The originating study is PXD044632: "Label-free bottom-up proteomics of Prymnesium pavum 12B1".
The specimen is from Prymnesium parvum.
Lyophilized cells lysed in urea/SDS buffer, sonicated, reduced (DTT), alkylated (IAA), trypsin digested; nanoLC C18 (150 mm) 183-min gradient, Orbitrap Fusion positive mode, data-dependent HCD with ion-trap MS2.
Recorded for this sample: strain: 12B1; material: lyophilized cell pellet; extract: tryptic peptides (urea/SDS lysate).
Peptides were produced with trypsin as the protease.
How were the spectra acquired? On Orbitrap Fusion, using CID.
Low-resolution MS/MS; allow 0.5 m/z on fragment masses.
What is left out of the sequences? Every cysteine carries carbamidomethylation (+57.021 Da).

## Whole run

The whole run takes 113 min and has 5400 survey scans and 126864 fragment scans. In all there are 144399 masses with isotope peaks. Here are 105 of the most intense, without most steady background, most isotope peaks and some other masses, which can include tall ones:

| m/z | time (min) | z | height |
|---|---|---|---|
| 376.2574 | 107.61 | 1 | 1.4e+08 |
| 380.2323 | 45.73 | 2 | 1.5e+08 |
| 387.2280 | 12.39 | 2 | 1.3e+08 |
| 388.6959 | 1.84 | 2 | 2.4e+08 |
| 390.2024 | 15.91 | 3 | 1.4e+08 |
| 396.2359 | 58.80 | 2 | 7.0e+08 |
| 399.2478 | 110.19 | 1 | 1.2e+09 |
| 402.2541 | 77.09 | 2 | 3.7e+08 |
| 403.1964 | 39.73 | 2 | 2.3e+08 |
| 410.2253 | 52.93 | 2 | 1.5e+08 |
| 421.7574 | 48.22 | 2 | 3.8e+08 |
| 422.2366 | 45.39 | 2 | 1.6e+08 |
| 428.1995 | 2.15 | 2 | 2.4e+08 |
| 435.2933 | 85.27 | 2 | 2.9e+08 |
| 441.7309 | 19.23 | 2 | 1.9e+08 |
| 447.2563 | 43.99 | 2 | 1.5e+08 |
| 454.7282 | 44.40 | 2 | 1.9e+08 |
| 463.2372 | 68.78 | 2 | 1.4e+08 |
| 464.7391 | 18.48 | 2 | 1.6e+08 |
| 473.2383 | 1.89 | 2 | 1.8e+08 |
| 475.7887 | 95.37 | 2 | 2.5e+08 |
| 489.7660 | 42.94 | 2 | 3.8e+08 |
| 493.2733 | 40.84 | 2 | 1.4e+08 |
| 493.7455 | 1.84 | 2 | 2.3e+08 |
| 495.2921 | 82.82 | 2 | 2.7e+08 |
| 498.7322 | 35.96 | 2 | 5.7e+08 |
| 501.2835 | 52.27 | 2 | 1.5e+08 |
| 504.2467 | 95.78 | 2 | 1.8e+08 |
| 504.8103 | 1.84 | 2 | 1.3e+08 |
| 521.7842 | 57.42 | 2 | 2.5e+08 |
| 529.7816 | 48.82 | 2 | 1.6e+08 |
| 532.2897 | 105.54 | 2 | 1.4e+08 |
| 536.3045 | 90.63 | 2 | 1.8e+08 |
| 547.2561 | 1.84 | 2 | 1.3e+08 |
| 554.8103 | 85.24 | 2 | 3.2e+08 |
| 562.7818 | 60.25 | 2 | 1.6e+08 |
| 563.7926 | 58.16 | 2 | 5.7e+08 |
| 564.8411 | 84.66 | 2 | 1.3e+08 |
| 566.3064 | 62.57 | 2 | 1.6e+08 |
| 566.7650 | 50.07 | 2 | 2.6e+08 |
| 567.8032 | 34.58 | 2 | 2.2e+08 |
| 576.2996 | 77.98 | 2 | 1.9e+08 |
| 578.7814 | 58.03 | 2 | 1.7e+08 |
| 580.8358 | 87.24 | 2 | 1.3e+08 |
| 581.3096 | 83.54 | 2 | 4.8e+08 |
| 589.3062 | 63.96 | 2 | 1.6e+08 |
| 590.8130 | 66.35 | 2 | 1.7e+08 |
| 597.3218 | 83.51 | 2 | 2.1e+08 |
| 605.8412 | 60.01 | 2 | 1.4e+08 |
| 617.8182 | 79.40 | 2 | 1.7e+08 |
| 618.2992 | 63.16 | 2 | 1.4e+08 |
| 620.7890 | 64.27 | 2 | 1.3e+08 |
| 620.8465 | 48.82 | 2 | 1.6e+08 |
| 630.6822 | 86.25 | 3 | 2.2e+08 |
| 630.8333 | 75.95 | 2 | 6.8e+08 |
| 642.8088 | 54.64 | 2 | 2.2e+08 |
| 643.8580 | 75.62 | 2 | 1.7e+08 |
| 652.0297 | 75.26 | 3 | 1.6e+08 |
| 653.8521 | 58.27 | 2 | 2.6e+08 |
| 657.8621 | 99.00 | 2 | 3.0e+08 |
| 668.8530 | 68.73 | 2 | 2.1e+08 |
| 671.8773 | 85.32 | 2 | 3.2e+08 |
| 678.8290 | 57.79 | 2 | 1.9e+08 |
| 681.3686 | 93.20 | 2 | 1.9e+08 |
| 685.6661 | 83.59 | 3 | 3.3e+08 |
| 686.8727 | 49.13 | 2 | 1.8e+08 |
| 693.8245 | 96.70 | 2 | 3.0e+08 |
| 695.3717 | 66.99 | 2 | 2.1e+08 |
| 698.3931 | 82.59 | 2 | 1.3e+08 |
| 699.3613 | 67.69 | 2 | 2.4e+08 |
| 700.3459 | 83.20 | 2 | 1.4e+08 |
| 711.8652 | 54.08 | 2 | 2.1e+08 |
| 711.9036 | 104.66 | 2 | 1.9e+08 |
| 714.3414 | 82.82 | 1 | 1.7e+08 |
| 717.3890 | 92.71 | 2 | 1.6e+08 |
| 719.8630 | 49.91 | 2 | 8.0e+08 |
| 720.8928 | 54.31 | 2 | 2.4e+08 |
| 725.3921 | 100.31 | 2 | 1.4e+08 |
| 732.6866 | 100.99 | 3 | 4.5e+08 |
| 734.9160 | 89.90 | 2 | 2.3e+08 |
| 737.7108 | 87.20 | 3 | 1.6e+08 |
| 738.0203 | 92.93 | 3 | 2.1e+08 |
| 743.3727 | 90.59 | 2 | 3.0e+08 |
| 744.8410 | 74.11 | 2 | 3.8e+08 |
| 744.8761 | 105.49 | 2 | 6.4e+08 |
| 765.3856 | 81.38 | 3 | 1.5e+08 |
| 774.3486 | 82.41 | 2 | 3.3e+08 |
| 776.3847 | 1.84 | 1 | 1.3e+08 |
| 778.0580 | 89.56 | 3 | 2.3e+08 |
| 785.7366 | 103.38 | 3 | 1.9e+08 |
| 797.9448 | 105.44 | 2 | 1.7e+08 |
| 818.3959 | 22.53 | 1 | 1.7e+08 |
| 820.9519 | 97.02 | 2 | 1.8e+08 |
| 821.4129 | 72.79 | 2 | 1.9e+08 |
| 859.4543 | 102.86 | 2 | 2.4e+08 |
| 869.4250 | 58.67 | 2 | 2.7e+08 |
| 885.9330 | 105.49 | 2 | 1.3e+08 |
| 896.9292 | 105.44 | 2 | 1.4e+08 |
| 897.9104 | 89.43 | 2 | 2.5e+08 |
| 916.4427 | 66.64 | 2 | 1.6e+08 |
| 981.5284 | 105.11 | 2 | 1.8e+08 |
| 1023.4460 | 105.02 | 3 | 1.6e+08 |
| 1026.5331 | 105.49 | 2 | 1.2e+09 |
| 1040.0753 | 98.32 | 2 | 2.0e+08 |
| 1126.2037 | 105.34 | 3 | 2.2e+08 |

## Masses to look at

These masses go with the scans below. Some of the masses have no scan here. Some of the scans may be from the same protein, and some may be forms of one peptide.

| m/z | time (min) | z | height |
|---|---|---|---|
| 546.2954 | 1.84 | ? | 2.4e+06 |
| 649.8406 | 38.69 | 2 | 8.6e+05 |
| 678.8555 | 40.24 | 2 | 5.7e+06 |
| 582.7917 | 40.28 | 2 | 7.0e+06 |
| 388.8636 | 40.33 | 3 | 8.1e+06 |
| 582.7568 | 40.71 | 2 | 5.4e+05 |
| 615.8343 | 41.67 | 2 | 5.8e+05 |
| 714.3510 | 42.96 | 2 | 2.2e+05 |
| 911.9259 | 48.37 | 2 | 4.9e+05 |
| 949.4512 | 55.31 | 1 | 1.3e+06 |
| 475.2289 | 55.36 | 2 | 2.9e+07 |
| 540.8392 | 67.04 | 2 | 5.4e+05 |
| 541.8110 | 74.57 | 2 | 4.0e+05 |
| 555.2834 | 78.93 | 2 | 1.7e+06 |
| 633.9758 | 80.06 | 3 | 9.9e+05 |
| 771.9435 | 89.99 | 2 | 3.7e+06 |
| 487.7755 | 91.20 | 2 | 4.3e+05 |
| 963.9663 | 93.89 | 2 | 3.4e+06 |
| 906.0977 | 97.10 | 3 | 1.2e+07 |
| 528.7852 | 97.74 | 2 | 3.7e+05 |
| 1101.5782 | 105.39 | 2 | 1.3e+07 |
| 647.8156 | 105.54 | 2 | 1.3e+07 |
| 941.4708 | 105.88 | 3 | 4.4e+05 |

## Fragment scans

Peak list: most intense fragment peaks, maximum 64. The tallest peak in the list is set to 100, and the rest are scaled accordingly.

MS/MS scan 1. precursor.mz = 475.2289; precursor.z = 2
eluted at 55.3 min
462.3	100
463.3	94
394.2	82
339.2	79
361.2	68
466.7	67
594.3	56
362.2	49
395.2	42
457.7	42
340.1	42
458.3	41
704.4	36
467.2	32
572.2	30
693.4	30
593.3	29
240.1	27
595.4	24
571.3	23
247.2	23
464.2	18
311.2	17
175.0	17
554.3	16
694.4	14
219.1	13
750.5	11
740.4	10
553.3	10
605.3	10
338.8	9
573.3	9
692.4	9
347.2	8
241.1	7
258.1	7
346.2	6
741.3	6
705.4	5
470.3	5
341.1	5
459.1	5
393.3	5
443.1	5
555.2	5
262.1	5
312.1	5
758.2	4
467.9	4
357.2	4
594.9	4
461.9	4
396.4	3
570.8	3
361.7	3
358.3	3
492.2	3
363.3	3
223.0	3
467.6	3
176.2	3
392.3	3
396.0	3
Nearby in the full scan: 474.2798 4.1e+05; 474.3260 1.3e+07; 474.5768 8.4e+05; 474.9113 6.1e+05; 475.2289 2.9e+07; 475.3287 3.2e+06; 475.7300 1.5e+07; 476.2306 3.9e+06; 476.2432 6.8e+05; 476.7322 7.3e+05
Best match: EQVMTWR
Conf.: probable
From: Uncharacterized protein (AB1Y20_004864, A0AB34IYP7)
Labelled peaks:
m/z 175.0: y(1)
m/z 240.1: b(2)-18
m/z 258.1: b(2)
m/z 339.2: b(3)-18
m/z 357.2: b(3)
m/z 361.2: y(2)
m/z 462.3: y(3)
m/z 470.3: b(4)-18
m/z 571.3: b(5)-18
m/z 572.2: b(5)-17
m/z 573.3: b(5)-17 isotope
m/z 593.3: y(4)
m/z 692.4: y(5)

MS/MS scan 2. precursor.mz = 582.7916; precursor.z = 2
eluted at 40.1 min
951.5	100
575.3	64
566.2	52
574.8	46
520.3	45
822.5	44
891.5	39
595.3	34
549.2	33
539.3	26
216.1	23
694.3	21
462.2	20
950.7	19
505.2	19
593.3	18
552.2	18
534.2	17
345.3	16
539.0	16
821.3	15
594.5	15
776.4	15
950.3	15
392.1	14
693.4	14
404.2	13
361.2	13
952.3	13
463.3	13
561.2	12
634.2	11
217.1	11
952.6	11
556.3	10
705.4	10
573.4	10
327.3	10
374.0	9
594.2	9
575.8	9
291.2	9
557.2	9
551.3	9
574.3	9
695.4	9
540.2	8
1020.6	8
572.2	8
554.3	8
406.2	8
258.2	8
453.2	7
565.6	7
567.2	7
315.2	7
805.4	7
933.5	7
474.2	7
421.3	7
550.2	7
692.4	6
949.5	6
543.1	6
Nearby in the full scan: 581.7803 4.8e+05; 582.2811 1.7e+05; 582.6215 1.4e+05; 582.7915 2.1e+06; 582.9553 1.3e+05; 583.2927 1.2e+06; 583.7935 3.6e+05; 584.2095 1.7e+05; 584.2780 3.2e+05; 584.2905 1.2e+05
Against scan 1, the neutral mass is about 215.13 Da heavier. The peaks in common include scan 1's y(2), y(3), y(4) and y(5). Moved by the same mass: that scan's b(3) to 572.2 (b(5) here).
Best match: SKEQVMTWR
Conf.: secure
From: Uncharacterized protein (AB1Y20_004864, A0AB34IYP7)
Labelled peaks:
m/z 216.1: b(2)
m/z 327.3: b(3)-18
m/z 345.3: b(3)
m/z 361.2: y(2)
m/z 462.2: y(3)
m/z 539.3: y(8)^2
m/z 554.3: b(5)-18
m/z 572.2: b(5)
m/z 574.8: precursor-17^2
m/z 593.3: y(4)
m/z 594.2: y(4) isotope
m/z 692.4: y(5)
m/z 949.5: y(7)

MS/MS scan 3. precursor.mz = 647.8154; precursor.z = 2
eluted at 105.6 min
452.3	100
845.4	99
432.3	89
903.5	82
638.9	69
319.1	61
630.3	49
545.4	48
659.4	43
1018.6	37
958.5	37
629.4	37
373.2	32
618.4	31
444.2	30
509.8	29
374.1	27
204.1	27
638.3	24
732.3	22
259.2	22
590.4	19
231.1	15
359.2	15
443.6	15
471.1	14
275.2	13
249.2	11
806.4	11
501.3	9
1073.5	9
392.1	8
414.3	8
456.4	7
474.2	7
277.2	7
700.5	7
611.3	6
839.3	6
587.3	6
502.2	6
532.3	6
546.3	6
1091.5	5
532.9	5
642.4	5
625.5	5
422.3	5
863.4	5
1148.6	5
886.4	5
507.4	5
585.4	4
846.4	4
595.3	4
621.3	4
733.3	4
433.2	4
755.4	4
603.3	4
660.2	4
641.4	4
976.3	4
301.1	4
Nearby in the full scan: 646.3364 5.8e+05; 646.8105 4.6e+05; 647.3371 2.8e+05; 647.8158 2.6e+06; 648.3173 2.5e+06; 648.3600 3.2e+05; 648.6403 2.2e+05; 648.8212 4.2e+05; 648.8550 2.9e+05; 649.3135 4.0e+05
Best match: EFDPFNLLDGK
Conf.: secure
From: Uncharacterized protein (AB1Y20_004864, A0AB34IYP7)
Labelled peaks:
m/z 204.1: y(2)
m/z 249.2: a(2)
m/z 259.2: b(2)-18
m/z 277.2: b(2)
m/z 301.1: y(3)-18
m/z 319.1: y(3)
m/z 392.1: b(3)
m/z 414.3: y(4)-18
m/z 432.3: y(4)
m/z 433.2: y(4) isotope
m/z 452.3: y(8)^2
m/z 471.1: b(4)-18
m/z 509.8: y(9)^2
m/z 545.4: y(5)
m/z 546.3: y(5) isotope
m/z 618.4: b(5)-18
m/z 638.9: precursor-18^2
m/z 641.4: y(6)-18
m/z 642.4: y(6)-17
m/z 659.4: y(6)
m/z 732.3: b(6)-18
m/z 806.4: y(7)
m/z 845.4: b(7)-18
m/z 863.4: b(7)
m/z 886.4: y(8)-17
m/z 903.5: y(8)
m/z 958.5: b(8)-18
m/z 1018.6: y(9)
m/z 1073.5: b(9)-18
m/z 1091.5: b(9)

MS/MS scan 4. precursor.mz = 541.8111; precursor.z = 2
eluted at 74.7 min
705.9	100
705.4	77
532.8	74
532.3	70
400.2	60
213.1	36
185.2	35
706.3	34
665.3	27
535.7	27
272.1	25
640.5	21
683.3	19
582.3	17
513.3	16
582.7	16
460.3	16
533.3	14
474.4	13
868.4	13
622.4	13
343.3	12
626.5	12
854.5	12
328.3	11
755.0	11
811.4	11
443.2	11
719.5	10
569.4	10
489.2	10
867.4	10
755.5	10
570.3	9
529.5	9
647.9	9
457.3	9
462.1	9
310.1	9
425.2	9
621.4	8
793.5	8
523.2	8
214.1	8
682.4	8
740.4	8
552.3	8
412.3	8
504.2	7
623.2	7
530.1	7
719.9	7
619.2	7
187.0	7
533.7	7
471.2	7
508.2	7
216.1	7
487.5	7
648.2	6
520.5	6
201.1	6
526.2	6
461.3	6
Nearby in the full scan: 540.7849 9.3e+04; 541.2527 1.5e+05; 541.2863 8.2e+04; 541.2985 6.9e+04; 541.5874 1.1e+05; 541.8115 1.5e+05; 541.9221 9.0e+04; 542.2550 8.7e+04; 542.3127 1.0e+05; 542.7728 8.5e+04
Best match: EVVELLGAPR
Conf.: secure
From: Myosin motor domain-containing protein (AB1Y20_003408, A0AB34JDH3)
Labelled peaks:
m/z 201.1: a(2)
m/z 272.1: y(2)
m/z 328.3: b(3)
m/z 343.3: y(3)
m/z 400.2: y(4)
m/z 457.3: b(4)
m/z 513.3: y(5)
m/z 532.8: precursor-18^2
m/z 552.3: b(5)-18
m/z 626.5: y(6)
m/z 665.3: b(6)-18
m/z 683.3: b(6)
m/z 740.4: b(7)
m/z 755.5: y(7)
m/z 793.5: b(8)-18
m/z 811.4: b(8)
m/z 854.5: y(8)

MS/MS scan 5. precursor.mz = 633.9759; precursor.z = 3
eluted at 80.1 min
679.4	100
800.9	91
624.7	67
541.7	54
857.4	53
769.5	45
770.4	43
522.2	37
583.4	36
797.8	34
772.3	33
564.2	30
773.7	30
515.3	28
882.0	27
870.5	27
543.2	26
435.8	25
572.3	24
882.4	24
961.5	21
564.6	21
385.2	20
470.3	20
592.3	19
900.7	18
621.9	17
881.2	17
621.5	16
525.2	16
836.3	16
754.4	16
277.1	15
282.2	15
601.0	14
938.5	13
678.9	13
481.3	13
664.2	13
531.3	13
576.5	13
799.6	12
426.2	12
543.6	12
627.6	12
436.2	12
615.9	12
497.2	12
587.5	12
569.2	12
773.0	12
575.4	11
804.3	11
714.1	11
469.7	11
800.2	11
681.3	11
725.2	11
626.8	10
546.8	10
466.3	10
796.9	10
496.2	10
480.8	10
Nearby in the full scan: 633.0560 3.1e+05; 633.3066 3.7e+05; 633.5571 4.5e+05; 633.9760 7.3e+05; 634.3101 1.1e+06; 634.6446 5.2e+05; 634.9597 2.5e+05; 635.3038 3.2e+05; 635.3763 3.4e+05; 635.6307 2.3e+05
Best match: VSLGWSSPSEPNHVFQ(deam)K
Conf.: favoured
Competing matches: VSLGWSSPSEPN(deam)HVFQK (outside chance)
From: Uncharacterized protein (AB1Y20_004864, A0AB34IYP7)
Labelled peaks for the first candidate:
m/z 282.2: b(3)-18
m/z 522.2: y(4)
m/z 525.2: b(5)-18
m/z 543.2: b(5)
m/z 564.2: b(11)^2
m/z 592.3: y(10)^2
m/z 621.5: b(12)^2
m/z 679.4: y(12)^2
m/z 772.3: y(13)^2
m/z 800.9: y(14)^2
m/z 857.4: y(15)^2
m/z 870.5: y(7)

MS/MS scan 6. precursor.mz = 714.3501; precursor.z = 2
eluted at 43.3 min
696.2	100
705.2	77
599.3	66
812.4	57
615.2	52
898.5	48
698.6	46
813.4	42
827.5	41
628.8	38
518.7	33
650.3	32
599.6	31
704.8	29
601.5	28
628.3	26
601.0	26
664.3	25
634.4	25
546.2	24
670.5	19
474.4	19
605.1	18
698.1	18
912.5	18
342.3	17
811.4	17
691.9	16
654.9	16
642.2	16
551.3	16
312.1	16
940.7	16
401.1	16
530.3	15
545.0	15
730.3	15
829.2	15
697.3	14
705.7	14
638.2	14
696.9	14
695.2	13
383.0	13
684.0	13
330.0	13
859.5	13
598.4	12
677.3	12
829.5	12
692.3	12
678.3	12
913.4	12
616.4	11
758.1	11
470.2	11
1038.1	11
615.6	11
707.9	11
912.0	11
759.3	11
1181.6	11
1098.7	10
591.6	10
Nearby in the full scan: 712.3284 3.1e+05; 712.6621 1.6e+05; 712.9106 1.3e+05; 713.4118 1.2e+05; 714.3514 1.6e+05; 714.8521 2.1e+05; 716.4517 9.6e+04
Best match: EAEAEAEVPAAAAAK
Conf.: secure
From: GAE domain-containing protein (AB1Y20_019875, A0AB34JS33)
Labelled peaks:
m/z 312.1: b(3)-18
m/z 330.0: b(3)
m/z 342.3: y(4)-18
m/z 401.1: b(4)
m/z 530.3: b(5)
m/z 599.3: y(7)
m/z 650.3: y(14)^2
m/z 698.6: y(8)
m/z 705.2: precursor-18^2
m/z 730.3: b(7)
m/z 811.4: b(8)-18
m/z 827.5: y(9)
m/z 829.5: b(8)
m/z 898.5: y(10)
m/z 1098.7: y(12)

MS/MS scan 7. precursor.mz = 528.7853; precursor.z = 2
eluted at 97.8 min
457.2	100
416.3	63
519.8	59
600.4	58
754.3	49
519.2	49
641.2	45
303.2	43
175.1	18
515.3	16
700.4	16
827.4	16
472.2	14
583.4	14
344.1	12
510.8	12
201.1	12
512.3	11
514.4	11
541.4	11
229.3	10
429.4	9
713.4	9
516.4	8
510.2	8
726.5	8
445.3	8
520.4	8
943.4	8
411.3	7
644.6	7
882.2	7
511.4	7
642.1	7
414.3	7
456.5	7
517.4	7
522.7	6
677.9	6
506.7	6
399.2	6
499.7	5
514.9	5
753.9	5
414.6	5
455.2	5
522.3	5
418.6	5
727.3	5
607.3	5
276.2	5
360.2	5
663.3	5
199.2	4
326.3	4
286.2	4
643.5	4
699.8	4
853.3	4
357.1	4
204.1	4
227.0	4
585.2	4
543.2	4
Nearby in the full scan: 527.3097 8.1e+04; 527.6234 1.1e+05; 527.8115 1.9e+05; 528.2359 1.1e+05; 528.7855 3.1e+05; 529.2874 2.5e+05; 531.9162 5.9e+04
Best match: (ac)-ADDLALLQR
Conf.: secure
From: Myosin motor domain-containing protein (AB1Y20_003408, A0AB34JDH3)
Labelled peaks:
m/z 175.1: y(1)
m/z 201.1: a(2)
m/z 286.2: y(2)-17
m/z 303.2: y(2)
m/z 344.1: b(3)
m/z 399.2: y(3)-17
m/z 416.3: y(3)
m/z 457.2: b(4)
m/z 472.2: y(8)^2
m/z 510.2: b(5)-18
m/z 512.3: y(4)-17
m/z 519.8: precursor-18^2
m/z 583.4: y(5)-17
m/z 600.4: y(5)
m/z 641.2: b(6)
m/z 642.1: b(6) isotope
m/z 713.4: y(6)
m/z 754.3: b(7)
m/z 943.4: y(8)

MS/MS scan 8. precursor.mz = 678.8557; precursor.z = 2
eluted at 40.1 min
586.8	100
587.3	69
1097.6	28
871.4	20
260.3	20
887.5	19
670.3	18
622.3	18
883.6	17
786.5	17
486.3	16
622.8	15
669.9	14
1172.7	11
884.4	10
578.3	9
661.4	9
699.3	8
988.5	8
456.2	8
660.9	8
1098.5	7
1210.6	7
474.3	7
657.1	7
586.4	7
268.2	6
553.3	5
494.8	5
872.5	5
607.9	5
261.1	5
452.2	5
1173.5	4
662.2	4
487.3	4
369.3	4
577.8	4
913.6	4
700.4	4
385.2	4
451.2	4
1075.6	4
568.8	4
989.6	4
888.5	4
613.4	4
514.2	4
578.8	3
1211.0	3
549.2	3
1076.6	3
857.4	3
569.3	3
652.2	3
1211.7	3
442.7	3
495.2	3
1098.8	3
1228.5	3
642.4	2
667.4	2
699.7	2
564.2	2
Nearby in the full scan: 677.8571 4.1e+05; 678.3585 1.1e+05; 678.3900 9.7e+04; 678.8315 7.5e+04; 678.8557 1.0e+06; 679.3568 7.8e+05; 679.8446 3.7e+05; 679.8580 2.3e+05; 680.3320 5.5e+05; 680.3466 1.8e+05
Best match: (ac)-AAPSTTSGRPELK
Conf.: secure
From: MICOS complex subunit MIC10 (AB1Y20_018536, A0AB34JSK5)
Labelled peaks:
m/z 260.3: y(2)
m/z 369.3: b(4)
m/z 452.2: b(5)-18
m/z 486.3: y(4)
m/z 487.3: y(4) isotope
m/z 494.8: y(9)^2
m/z 553.3: b(6)-18
m/z 586.8: y(11)^2
m/z 622.3: y(12)^2
m/z 642.4: y(5)
m/z 669.9: precursor-18^2
m/z 699.3: y(6)
m/z 786.5: y(7)
m/z 871.4: b(9)
m/z 872.5: b(9) isotope
m/z 887.5: y(8)
m/z 888.5: y(8) isotope
m/z 988.5: y(9)
m/z 989.6: y(9) isotope
m/z 1075.6: y(10)
m/z 1076.6: y(10) isotope
m/z 1097.6: b(11)
m/z 1098.5: b(11) isotope
m/z 1172.7: y(11)
m/z 1173.5: y(11) isotope
m/z 1210.6: b(12)

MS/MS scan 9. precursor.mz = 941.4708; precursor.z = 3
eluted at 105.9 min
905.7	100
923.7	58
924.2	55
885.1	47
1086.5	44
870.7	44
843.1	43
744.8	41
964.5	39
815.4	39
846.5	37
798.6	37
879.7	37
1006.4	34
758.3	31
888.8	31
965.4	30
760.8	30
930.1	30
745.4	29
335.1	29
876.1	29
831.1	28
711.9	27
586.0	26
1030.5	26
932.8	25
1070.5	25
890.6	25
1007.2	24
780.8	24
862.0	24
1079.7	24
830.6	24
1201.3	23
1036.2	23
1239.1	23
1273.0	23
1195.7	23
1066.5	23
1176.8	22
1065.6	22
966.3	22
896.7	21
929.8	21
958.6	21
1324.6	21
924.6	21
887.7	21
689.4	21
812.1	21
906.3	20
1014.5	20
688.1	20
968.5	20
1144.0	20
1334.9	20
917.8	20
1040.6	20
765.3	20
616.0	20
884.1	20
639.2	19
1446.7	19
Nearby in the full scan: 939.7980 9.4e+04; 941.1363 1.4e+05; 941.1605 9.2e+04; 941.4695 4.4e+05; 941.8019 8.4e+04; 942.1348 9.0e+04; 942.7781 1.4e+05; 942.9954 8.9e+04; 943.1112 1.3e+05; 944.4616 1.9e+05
Best match: not identified

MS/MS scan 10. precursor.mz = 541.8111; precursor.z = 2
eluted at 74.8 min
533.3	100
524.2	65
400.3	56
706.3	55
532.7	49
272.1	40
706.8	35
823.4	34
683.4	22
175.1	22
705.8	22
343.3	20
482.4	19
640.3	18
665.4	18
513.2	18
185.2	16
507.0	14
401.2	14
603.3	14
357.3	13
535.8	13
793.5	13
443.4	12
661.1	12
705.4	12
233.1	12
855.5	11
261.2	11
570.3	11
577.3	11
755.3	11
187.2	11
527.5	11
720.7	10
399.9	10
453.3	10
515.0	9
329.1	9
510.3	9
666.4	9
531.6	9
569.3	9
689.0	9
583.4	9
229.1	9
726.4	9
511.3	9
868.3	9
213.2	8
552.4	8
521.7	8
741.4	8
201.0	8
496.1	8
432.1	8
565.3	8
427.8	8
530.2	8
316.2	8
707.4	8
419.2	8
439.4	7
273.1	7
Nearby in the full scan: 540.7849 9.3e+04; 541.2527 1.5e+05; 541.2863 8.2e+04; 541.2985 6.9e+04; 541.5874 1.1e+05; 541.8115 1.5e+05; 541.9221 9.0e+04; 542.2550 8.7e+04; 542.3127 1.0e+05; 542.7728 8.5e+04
Same precursor as scan 4 and at about the same time. The peaks in common include that scan's b(6), y(2), y(3), y(4), y(5) and y(7).
Best match: EVVELLGAPR
Conf.: secure
From: Myosin motor domain-containing protein (AB1Y20_003408, A0AB34JDH3)
Labelled peaks:
m/z 175.1: y(1)
m/z 229.1: b(2)
m/z 272.1: y(2)
m/z 343.3: y(3)
m/z 400.3: y(4)
m/z 401.2: y(4) isotope
m/z 427.8: y(8)^2
m/z 439.4: b(4)-18
m/z 513.2: y(5)
m/z 533.3: precursor-18^2
m/z 570.3: b(5)
m/z 665.4: b(6)-18
m/z 666.4: b(6)-18 isotope
m/z 683.4: b(6)
m/z 755.3: y(7)
m/z 793.5: b(8)-18

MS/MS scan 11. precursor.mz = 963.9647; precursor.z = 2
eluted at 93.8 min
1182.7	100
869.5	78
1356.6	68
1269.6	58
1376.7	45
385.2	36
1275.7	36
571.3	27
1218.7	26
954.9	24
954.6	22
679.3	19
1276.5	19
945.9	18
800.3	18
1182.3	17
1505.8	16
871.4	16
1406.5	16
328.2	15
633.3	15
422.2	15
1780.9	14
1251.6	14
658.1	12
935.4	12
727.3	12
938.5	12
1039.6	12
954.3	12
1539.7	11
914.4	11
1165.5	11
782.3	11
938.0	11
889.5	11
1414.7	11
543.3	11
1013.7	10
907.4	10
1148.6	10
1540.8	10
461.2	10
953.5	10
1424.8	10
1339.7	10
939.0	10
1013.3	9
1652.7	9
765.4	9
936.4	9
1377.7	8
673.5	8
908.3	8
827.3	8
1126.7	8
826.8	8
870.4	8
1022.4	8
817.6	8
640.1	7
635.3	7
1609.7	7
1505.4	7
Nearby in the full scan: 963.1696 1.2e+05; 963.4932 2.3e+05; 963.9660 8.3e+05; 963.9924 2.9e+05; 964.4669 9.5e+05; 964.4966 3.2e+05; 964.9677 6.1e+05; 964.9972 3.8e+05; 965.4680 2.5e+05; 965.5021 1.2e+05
Best match: (fo)-VSLGWSSPSEPNHVFQK
Conf.: favoured
From: Uncharacterized protein (AB1Y20_004864, A0AB34IYP7), if the peptide is right
Labelled peaks:
m/z 328.2: b(3)
m/z 385.2: b(4)
m/z 422.2: y(3)
m/z 543.3: a(5) or y(9)^2
m/z 571.3: b(5)
m/z 635.3: y(11)^2
m/z 658.1: b(6) or y(5)
m/z 727.3: b(7)-18
m/z 800.3: y(14)^2
m/z 827.3: b(15)^2
m/z 869.5: y(7)
m/z 870.4: y(7) isotope
m/z 954.9: precursor-18^2
m/z 1165.5: y(10)-17
m/z 1182.7: y(10)
m/z 1251.6: b(12)-18 or y(11)-18
m/z 1269.6: y(11)
m/z 1339.7: y(12)-17
m/z 1356.6: y(12)
m/z 1406.5: b(13)
m/z 1505.8: b(14)
m/z 1652.7: b(15)
m/z 1780.9: b(16)

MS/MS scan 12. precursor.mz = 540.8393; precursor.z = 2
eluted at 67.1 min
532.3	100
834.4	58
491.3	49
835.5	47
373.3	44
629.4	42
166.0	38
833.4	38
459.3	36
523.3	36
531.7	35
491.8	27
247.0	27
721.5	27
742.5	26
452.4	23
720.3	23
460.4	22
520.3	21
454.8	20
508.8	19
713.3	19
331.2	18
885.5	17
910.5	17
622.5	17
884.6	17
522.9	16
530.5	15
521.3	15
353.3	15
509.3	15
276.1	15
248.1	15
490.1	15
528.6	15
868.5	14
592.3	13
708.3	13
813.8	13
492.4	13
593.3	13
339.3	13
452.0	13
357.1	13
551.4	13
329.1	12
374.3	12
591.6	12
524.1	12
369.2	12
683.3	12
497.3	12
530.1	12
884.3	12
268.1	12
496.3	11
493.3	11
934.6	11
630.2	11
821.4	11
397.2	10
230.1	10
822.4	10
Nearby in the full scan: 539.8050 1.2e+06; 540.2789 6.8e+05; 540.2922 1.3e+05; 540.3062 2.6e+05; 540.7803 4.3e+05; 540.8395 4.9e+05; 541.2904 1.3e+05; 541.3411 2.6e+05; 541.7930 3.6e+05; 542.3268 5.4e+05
Best match: VPAALVAGAAIK
Conf.: secure
From: EF-hand domain-containing protein (AB1Y20_014060, A0AB34IFC7)
Labelled peaks:
m/z 268.1: b(3)
m/z 331.2: y(3)
m/z 339.3: b(4)
m/z 452.4: b(5)
m/z 459.3: y(5)
m/z 491.3: y(11)^2
m/z 530.5: y(6)
m/z 532.3: precursor-18^2
m/z 551.4: b(6)
m/z 622.5: b(7)
m/z 629.4: y(7)
m/z 630.2: y(7) isotope
m/z 742.5: y(8)
m/z 821.4: b(10)
m/z 884.6: y(10)
m/z 934.6: b(11)

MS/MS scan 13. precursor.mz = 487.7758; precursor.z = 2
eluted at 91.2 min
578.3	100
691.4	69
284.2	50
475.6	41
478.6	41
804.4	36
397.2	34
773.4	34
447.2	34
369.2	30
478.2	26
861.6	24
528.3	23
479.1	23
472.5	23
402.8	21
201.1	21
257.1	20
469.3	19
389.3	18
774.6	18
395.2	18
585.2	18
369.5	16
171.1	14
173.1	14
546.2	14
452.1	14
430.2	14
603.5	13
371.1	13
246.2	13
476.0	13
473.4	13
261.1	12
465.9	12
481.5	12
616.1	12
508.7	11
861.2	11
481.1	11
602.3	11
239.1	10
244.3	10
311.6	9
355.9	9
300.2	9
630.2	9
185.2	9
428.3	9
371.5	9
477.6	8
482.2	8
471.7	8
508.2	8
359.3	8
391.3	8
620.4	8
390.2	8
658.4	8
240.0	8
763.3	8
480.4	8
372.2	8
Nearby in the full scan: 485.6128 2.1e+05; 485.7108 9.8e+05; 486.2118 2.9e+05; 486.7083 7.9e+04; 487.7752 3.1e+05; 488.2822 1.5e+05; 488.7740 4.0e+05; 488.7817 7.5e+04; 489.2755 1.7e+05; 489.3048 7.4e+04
Best match: LGLIMWNK
Conf.: secure
From: PH domain-containing protein (AB1Y20_005784, A0AB34IZU9)
Labelled peaks:
m/z 171.1: b(2)
m/z 261.1: y(2)
m/z 284.2: b(3)
m/z 397.2: b(4)
m/z 402.8: y(6)^2
m/z 430.2: y(3)-17
m/z 447.2: y(3)
m/z 478.6: precursor-18^2
m/z 528.3: b(5)
m/z 578.3: y(4)
m/z 691.4: y(5)
m/z 804.4: y(6)
m/z 861.6: y(7)

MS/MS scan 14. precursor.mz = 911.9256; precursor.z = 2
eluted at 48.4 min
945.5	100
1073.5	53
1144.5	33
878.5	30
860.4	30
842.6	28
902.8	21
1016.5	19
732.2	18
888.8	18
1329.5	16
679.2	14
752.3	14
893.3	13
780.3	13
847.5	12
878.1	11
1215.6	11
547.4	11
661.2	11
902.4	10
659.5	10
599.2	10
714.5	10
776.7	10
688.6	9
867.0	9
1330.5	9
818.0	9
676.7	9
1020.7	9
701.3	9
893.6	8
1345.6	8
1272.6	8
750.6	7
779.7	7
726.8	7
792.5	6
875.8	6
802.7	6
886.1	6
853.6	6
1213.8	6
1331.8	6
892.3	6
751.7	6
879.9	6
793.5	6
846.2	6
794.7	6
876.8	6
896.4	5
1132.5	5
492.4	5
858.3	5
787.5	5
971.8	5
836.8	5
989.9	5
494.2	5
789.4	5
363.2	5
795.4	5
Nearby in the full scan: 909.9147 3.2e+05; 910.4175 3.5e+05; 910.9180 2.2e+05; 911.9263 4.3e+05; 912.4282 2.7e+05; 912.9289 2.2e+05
Best match: YTTGAGGAAGAPEGDSATLR
Conf.: secure
From: Myosin motor domain-containing protein (AB1Y20_003408, A0AB34JDH3)
Labelled peaks:
m/z 494.2: b(5)
m/z 547.4: y(5)
m/z 661.2: b(8)-18
m/z 679.2: b(8)
m/z 701.3: y(7)-18 or y(16)^2
m/z 732.2: b(9)-18
m/z 789.4: b(10)-18
m/z 860.4: b(11)-18
m/z 878.5: b(11)
m/z 902.8: precursor-18^2
m/z 945.5: y(9)
m/z 1016.5: y(10)
m/z 1073.5: y(11)
m/z 1144.5: y(12)
m/z 1215.6: y(13)
m/z 1272.6: y(14)
m/z 1329.5: y(15)
m/z 1330.5: y(15) isotope
m/z 1345.6: b(16)-18

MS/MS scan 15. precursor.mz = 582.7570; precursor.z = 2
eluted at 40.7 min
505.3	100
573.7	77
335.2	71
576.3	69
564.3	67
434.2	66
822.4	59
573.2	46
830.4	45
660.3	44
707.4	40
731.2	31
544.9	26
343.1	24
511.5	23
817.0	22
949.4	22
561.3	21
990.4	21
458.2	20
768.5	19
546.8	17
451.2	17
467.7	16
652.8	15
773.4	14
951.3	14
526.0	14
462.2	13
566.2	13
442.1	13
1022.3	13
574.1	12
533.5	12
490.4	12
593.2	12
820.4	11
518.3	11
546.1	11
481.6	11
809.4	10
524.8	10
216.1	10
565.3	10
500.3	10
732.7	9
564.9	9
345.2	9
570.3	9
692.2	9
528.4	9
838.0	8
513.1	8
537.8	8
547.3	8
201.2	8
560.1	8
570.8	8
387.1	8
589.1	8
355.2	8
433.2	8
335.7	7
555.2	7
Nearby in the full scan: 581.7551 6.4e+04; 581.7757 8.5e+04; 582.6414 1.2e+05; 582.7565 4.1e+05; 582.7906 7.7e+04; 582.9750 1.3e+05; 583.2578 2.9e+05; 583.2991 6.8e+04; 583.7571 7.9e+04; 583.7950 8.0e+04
Best match: AAAEDMAAVCR
Conf.: secure
From: GAE domain-containing protein (AB1Y20_019875, A0AB34JS33)
Labelled peaks:
m/z 335.2: y(2)
m/z 343.1: b(4)
m/z 434.2: y(3)
m/z 458.2: b(5)
m/z 505.3: y(4)
m/z 561.3: a(6)
m/z 573.7: precursor-18^2
m/z 576.3: y(5)
m/z 589.1: b(6)
m/z 660.3: b(7)
m/z 707.4: y(6)
m/z 731.2: b(8)
m/z 822.4: y(7)
m/z 830.4: b(9)
m/z 951.3: y(8)
m/z 990.4: b(10)
m/z 1022.3: y(9)

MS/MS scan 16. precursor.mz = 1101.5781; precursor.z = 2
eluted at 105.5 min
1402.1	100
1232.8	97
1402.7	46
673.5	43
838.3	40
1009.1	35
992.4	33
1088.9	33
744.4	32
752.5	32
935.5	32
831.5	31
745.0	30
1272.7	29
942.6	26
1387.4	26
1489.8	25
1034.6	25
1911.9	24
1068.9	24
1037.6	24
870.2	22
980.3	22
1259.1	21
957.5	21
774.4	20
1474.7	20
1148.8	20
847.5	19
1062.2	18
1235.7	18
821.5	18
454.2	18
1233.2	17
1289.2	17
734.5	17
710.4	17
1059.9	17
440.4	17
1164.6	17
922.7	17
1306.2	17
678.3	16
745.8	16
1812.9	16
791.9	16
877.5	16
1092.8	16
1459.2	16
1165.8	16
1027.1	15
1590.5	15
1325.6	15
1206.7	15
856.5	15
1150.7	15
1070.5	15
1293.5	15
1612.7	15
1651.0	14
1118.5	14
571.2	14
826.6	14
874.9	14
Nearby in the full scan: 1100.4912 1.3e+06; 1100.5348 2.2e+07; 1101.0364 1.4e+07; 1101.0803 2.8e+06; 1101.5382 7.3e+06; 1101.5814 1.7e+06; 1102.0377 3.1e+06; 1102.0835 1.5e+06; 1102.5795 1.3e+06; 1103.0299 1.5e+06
Best match: unassigned

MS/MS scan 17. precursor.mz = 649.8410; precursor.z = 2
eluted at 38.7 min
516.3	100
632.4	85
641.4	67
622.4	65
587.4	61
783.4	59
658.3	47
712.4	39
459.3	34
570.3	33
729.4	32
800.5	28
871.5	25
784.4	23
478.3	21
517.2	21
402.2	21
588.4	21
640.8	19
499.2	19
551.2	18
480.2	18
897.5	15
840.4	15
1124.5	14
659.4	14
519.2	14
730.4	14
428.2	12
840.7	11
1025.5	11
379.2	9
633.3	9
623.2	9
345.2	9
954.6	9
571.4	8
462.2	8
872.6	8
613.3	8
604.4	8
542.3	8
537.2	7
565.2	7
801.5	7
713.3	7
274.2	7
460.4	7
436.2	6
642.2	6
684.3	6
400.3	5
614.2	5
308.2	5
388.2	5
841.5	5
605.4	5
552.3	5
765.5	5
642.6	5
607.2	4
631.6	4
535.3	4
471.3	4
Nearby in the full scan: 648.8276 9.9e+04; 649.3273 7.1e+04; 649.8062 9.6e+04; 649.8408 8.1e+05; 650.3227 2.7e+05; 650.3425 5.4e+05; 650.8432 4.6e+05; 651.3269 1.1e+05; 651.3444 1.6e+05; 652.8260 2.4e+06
Best match: VAAGEAAAAAGGGAVR
Conf.: secure
From: GAE domain-containing protein (AB1Y20_019875, A0AB34JS33)
Labelled peaks:
m/z 274.2: y(2)
m/z 345.2: y(3)
m/z 400.3: a(5)
m/z 402.2: y(4)
m/z 428.2: b(5)
m/z 436.2: y(11)^2
m/z 459.3: y(5)
m/z 460.4: y(5) isotope
m/z 471.3: a(6)
m/z 499.2: b(6)
m/z 516.3: y(6)
m/z 517.2: y(6) isotope
m/z 542.3: a(7)
m/z 570.3: b(7)
m/z 571.4: b(7) isotope
m/z 587.4: y(7)
m/z 588.4: y(7) isotope
m/z 613.3: a(8)
m/z 640.8: precursor-18^2
m/z 658.3: y(8)
m/z 659.4: y(8) isotope
m/z 684.3: a(9)
m/z 712.4: b(9)
m/z 713.3: b(9) isotope
m/z 729.4: y(9)
m/z 730.4: y(9) isotope
m/z 765.5: b(10)-18
m/z 783.4: b(10)
m/z 784.4: b(10) isotope
m/z 800.5: y(10)
m/z 801.5: y(10) isotope
m/z 840.4: b(11)
m/z 871.5: y(11)
m/z 872.6: y(11) isotope
m/z 897.5: b(12)
m/z 954.6: b(13)
m/z 1025.5: b(14)
m/z 1124.5: b(15)

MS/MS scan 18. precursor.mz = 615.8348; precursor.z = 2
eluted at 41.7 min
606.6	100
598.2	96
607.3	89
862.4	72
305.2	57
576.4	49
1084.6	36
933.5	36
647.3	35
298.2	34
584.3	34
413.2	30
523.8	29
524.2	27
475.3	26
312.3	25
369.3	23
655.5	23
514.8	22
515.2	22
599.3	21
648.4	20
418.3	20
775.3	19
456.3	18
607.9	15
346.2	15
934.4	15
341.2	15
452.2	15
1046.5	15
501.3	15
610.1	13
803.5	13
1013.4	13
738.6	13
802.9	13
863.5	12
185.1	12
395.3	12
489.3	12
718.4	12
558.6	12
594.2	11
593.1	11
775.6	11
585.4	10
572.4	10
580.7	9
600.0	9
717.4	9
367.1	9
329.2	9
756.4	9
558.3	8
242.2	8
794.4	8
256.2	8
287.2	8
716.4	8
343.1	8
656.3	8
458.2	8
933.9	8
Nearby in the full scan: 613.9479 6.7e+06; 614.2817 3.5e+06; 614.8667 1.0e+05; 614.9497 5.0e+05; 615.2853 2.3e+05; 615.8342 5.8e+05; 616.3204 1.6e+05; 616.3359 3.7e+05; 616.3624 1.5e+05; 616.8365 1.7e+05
Best match: LALASQATEQAK
Conf.: secure
From: Calponin-homology (CH) domain-containing protein (AB1Y20_022904, A0AB34JDG4)
Labelled peaks:
m/z 185.1: b(2)
m/z 298.2: b(3)
m/z 329.2: y(3)-17
m/z 341.2: a(4)
m/z 346.2: y(3)
m/z 369.3: b(4)
m/z 456.3: b(5)
m/z 475.3: y(4)
m/z 523.8: y(10)^2
m/z 558.3: y(5)-18
m/z 576.4: y(5)
m/z 584.3: b(6)
m/z 585.4: b(6) isotope
m/z 606.6: precursor-18^2
m/z 647.3: y(6)
m/z 655.5: b(7)
m/z 656.3: b(7) isotope
m/z 756.4: b(8)
m/z 775.3: y(7)
m/z 862.4: y(8)
m/z 863.5: y(8) isotope
m/z 933.5: y(9)
m/z 1013.4: b(10)
m/z 1046.5: y(10)
m/z 1084.6: b(11)

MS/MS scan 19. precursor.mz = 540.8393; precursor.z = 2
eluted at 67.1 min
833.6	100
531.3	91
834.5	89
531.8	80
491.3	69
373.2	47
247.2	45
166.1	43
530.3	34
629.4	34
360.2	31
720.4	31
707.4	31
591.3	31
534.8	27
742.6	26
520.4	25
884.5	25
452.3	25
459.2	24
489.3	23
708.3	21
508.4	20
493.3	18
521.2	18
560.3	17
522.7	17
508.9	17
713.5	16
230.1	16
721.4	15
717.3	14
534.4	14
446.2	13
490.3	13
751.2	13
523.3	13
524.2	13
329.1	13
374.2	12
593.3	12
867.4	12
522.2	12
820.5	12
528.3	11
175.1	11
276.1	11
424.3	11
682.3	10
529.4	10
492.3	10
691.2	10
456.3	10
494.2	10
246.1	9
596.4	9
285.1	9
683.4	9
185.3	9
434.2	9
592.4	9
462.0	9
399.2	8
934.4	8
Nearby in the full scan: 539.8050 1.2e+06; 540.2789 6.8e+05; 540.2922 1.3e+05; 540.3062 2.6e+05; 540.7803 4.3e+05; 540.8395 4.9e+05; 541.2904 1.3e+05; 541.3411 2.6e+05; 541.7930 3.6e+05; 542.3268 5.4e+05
Same precursor as scan 12 and at about the same time. Recurring here: that scan's b(5), y(5), y(6), y(7), y(8), y(10) and y(11)^2.
Best match: VPAALVAGAAIK
Conf.: secure
From: EF-hand domain-containing protein (AB1Y20_014060, A0AB34IFC7)
Labelled peaks:
m/z 424.3: a(5)
m/z 434.2: b(5)-18
m/z 452.3: b(5)
m/z 459.2: y(5)
m/z 491.3: y(11)^2
m/z 530.3: y(6)
m/z 531.8: precursor-18^2
m/z 629.4: y(7)
m/z 742.6: y(8)
m/z 884.5: y(10)

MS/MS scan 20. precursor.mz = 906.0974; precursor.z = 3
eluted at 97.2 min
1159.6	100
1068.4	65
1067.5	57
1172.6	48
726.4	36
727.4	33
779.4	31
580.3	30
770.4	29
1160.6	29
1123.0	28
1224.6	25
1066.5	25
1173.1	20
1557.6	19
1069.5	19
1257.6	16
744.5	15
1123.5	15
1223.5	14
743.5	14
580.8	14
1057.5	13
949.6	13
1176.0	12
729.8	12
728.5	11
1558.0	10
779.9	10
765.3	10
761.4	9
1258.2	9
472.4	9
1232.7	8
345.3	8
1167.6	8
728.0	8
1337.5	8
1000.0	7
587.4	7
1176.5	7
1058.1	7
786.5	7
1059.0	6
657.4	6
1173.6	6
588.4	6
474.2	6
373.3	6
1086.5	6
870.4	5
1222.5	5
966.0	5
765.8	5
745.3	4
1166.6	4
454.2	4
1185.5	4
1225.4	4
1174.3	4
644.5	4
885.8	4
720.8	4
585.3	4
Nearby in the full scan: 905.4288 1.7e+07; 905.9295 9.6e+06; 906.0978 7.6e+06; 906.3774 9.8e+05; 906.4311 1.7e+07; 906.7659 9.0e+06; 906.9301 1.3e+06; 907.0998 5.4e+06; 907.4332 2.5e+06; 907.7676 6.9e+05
Best match: CALQVCSGAADVAFPPSGAGAWAPLSR
Conf.: outside chance
Competing matches: NMITGASSMDGAILVVSAPDGPMPQTR (outside chance)
From: Uncharacterized protein (AB1Y20_015089, A0AB34JZQ3), if the peptide is right
Labelled peaks for the first candidate:
m/z 345.3: b(3)
m/z 454.2: y(4)-18
m/z 472.4: y(4)
m/z 585.3: y(12)^2
m/z 765.3: b(15)-18^2
m/z 949.6: y(20)^2
m/z 1123.5: b(23)^2
m/z 1232.7: b(12)

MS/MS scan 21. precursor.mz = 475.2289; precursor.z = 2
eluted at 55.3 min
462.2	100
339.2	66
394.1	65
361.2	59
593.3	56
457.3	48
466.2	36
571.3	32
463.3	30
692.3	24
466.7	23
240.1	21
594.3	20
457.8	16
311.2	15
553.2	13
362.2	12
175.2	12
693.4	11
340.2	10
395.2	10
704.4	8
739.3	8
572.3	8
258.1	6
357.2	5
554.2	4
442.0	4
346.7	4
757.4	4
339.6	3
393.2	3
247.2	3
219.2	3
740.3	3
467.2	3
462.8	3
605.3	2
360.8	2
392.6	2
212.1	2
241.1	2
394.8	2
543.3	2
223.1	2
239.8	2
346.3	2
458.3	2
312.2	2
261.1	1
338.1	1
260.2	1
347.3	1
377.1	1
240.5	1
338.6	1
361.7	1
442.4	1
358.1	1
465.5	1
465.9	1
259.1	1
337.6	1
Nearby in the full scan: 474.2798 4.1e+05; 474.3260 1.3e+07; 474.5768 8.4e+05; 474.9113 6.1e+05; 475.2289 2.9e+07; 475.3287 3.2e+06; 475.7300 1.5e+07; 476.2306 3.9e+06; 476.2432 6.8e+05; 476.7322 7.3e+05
The same precursor as scan 1 and at about the same time. The peaks in common include scan 1's b(2), b(3), y(1), y(2), y(3), y(4) and y(5).
Best match: EQVMTWR
Conf.: secure
From: Uncharacterized protein (AB1Y20_004864, A0AB34IYP7)
Labelled peaks:
m/z 175.2: y(1)
m/z 240.1: b(2)-18
m/z 258.1: b(2)
m/z 339.2: b(3)-18
m/z 346.7: y(5)^2
m/z 357.2: b(3)
m/z 358.1: b(3) isotope
m/z 361.2: y(2)
m/z 462.2: y(3)
m/z 466.2: precursor-18^2
m/z 571.3: b(5)-18
m/z 593.3: y(4)
m/z 594.3: y(4) isotope
m/z 692.3: y(5)
m/z 693.4: y(5) isotope
m/z 757.4: b(6)-18

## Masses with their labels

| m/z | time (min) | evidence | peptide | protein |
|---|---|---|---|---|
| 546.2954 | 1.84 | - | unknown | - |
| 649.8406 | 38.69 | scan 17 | VAAGEAAAAAGGGAVR | GAE domain-containing protein (A0AB34JS33) |
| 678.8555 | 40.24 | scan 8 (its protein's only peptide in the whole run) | (ac)-AAPSTTSGRPELK | MICOS complex subunit MIC10 (A0AB34JSK5) (rests on one peptide) |
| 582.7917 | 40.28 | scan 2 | SKEQVMTWR | Uncharacterized protein (A0AB34IYP7) |
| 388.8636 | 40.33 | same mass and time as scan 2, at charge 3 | SKEQVMTWR | Uncharacterized protein (A0AB34IYP7) |
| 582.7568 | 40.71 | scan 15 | AAAEDMAAVCR | GAE domain-containing protein (A0AB34JS33) |
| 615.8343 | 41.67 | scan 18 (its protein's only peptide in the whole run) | LALASQATEQAK | Calponin-homology (CH) domain-containing protein (A0AB34JDG4) (rests on one peptide) |
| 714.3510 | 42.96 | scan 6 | EAEAEAEVPAAAAAK | GAE domain-containing protein (A0AB34JS33) |
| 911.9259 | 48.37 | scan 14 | YTTGAGGAAGAPEGDSATLR | Myosin motor domain-containing protein (A0AB34JDH3) |
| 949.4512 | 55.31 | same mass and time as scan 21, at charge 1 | EQVMTWR | Uncharacterized protein (A0AB34IYP7) |
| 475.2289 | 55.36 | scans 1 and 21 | EQVMTWR | Uncharacterized protein (A0AB34IYP7) |
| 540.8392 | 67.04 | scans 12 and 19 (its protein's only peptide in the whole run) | VPAALVAGAAIK | EF-hand domain-containing protein (A0AB34IFC7) (rests on one peptide) |
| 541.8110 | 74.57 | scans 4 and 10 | EVVELLGAPR | Myosin motor domain-containing protein (A0AB34JDH3) |
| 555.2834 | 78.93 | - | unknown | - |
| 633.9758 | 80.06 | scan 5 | VSLGWSSPSEPNHVFQ(deam)K (site uncertain) | Uncharacterized protein (A0AB34IYP7) |
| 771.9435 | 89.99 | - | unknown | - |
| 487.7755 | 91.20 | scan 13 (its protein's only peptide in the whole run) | LGLIMWNK | PH domain-containing protein (A0AB34IZU9) (rests on one peptide) |
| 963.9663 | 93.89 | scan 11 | (fo)-VSLGWSSPSEPNHVFQK (uncertain) | Uncharacterized protein (A0AB34IYP7), if the peptide is right |
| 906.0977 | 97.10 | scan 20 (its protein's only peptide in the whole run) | CALQVCSGAADVAFPPSGAGAWAPLSR (only a guess) | Uncharacterized protein (A0AB34JZQ3), if the peptide is right (rests on one peptide) |
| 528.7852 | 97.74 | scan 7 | (ac)-ADDLALLQR | Myosin motor domain-containing protein (A0AB34JDH3) |
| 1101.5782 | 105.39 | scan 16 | unknown | - |
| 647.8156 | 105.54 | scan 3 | EFDPFNLLDGK | Uncharacterized protein (A0AB34IYP7) |
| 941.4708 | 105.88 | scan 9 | unknown | - |

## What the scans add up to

- Scans 1, 2, 3, 5 and 21: 4 peptides of Uncharacterized protein (AB1Y20_004864, A0AB34IYP7). These scans cover residues 54-73 and 134-150 of its 216 residues. Scan 11 may belong here too.
- Scans 4, 7, 10 and 14: 3 peptides of Myosin motor domain-containing protein (AB1Y20_003408, A0AB34JDH3). These scans cover residues 2-10, 223-242 and 438-447 of its 1392 residues.
- Scans 6, 15 and 17: 3 peptides of GAE domain-containing protein (AB1Y20_019875, A0AB34JS33). These scans cover residues 106-120, 157-167 and 315-330 of its 890 residues.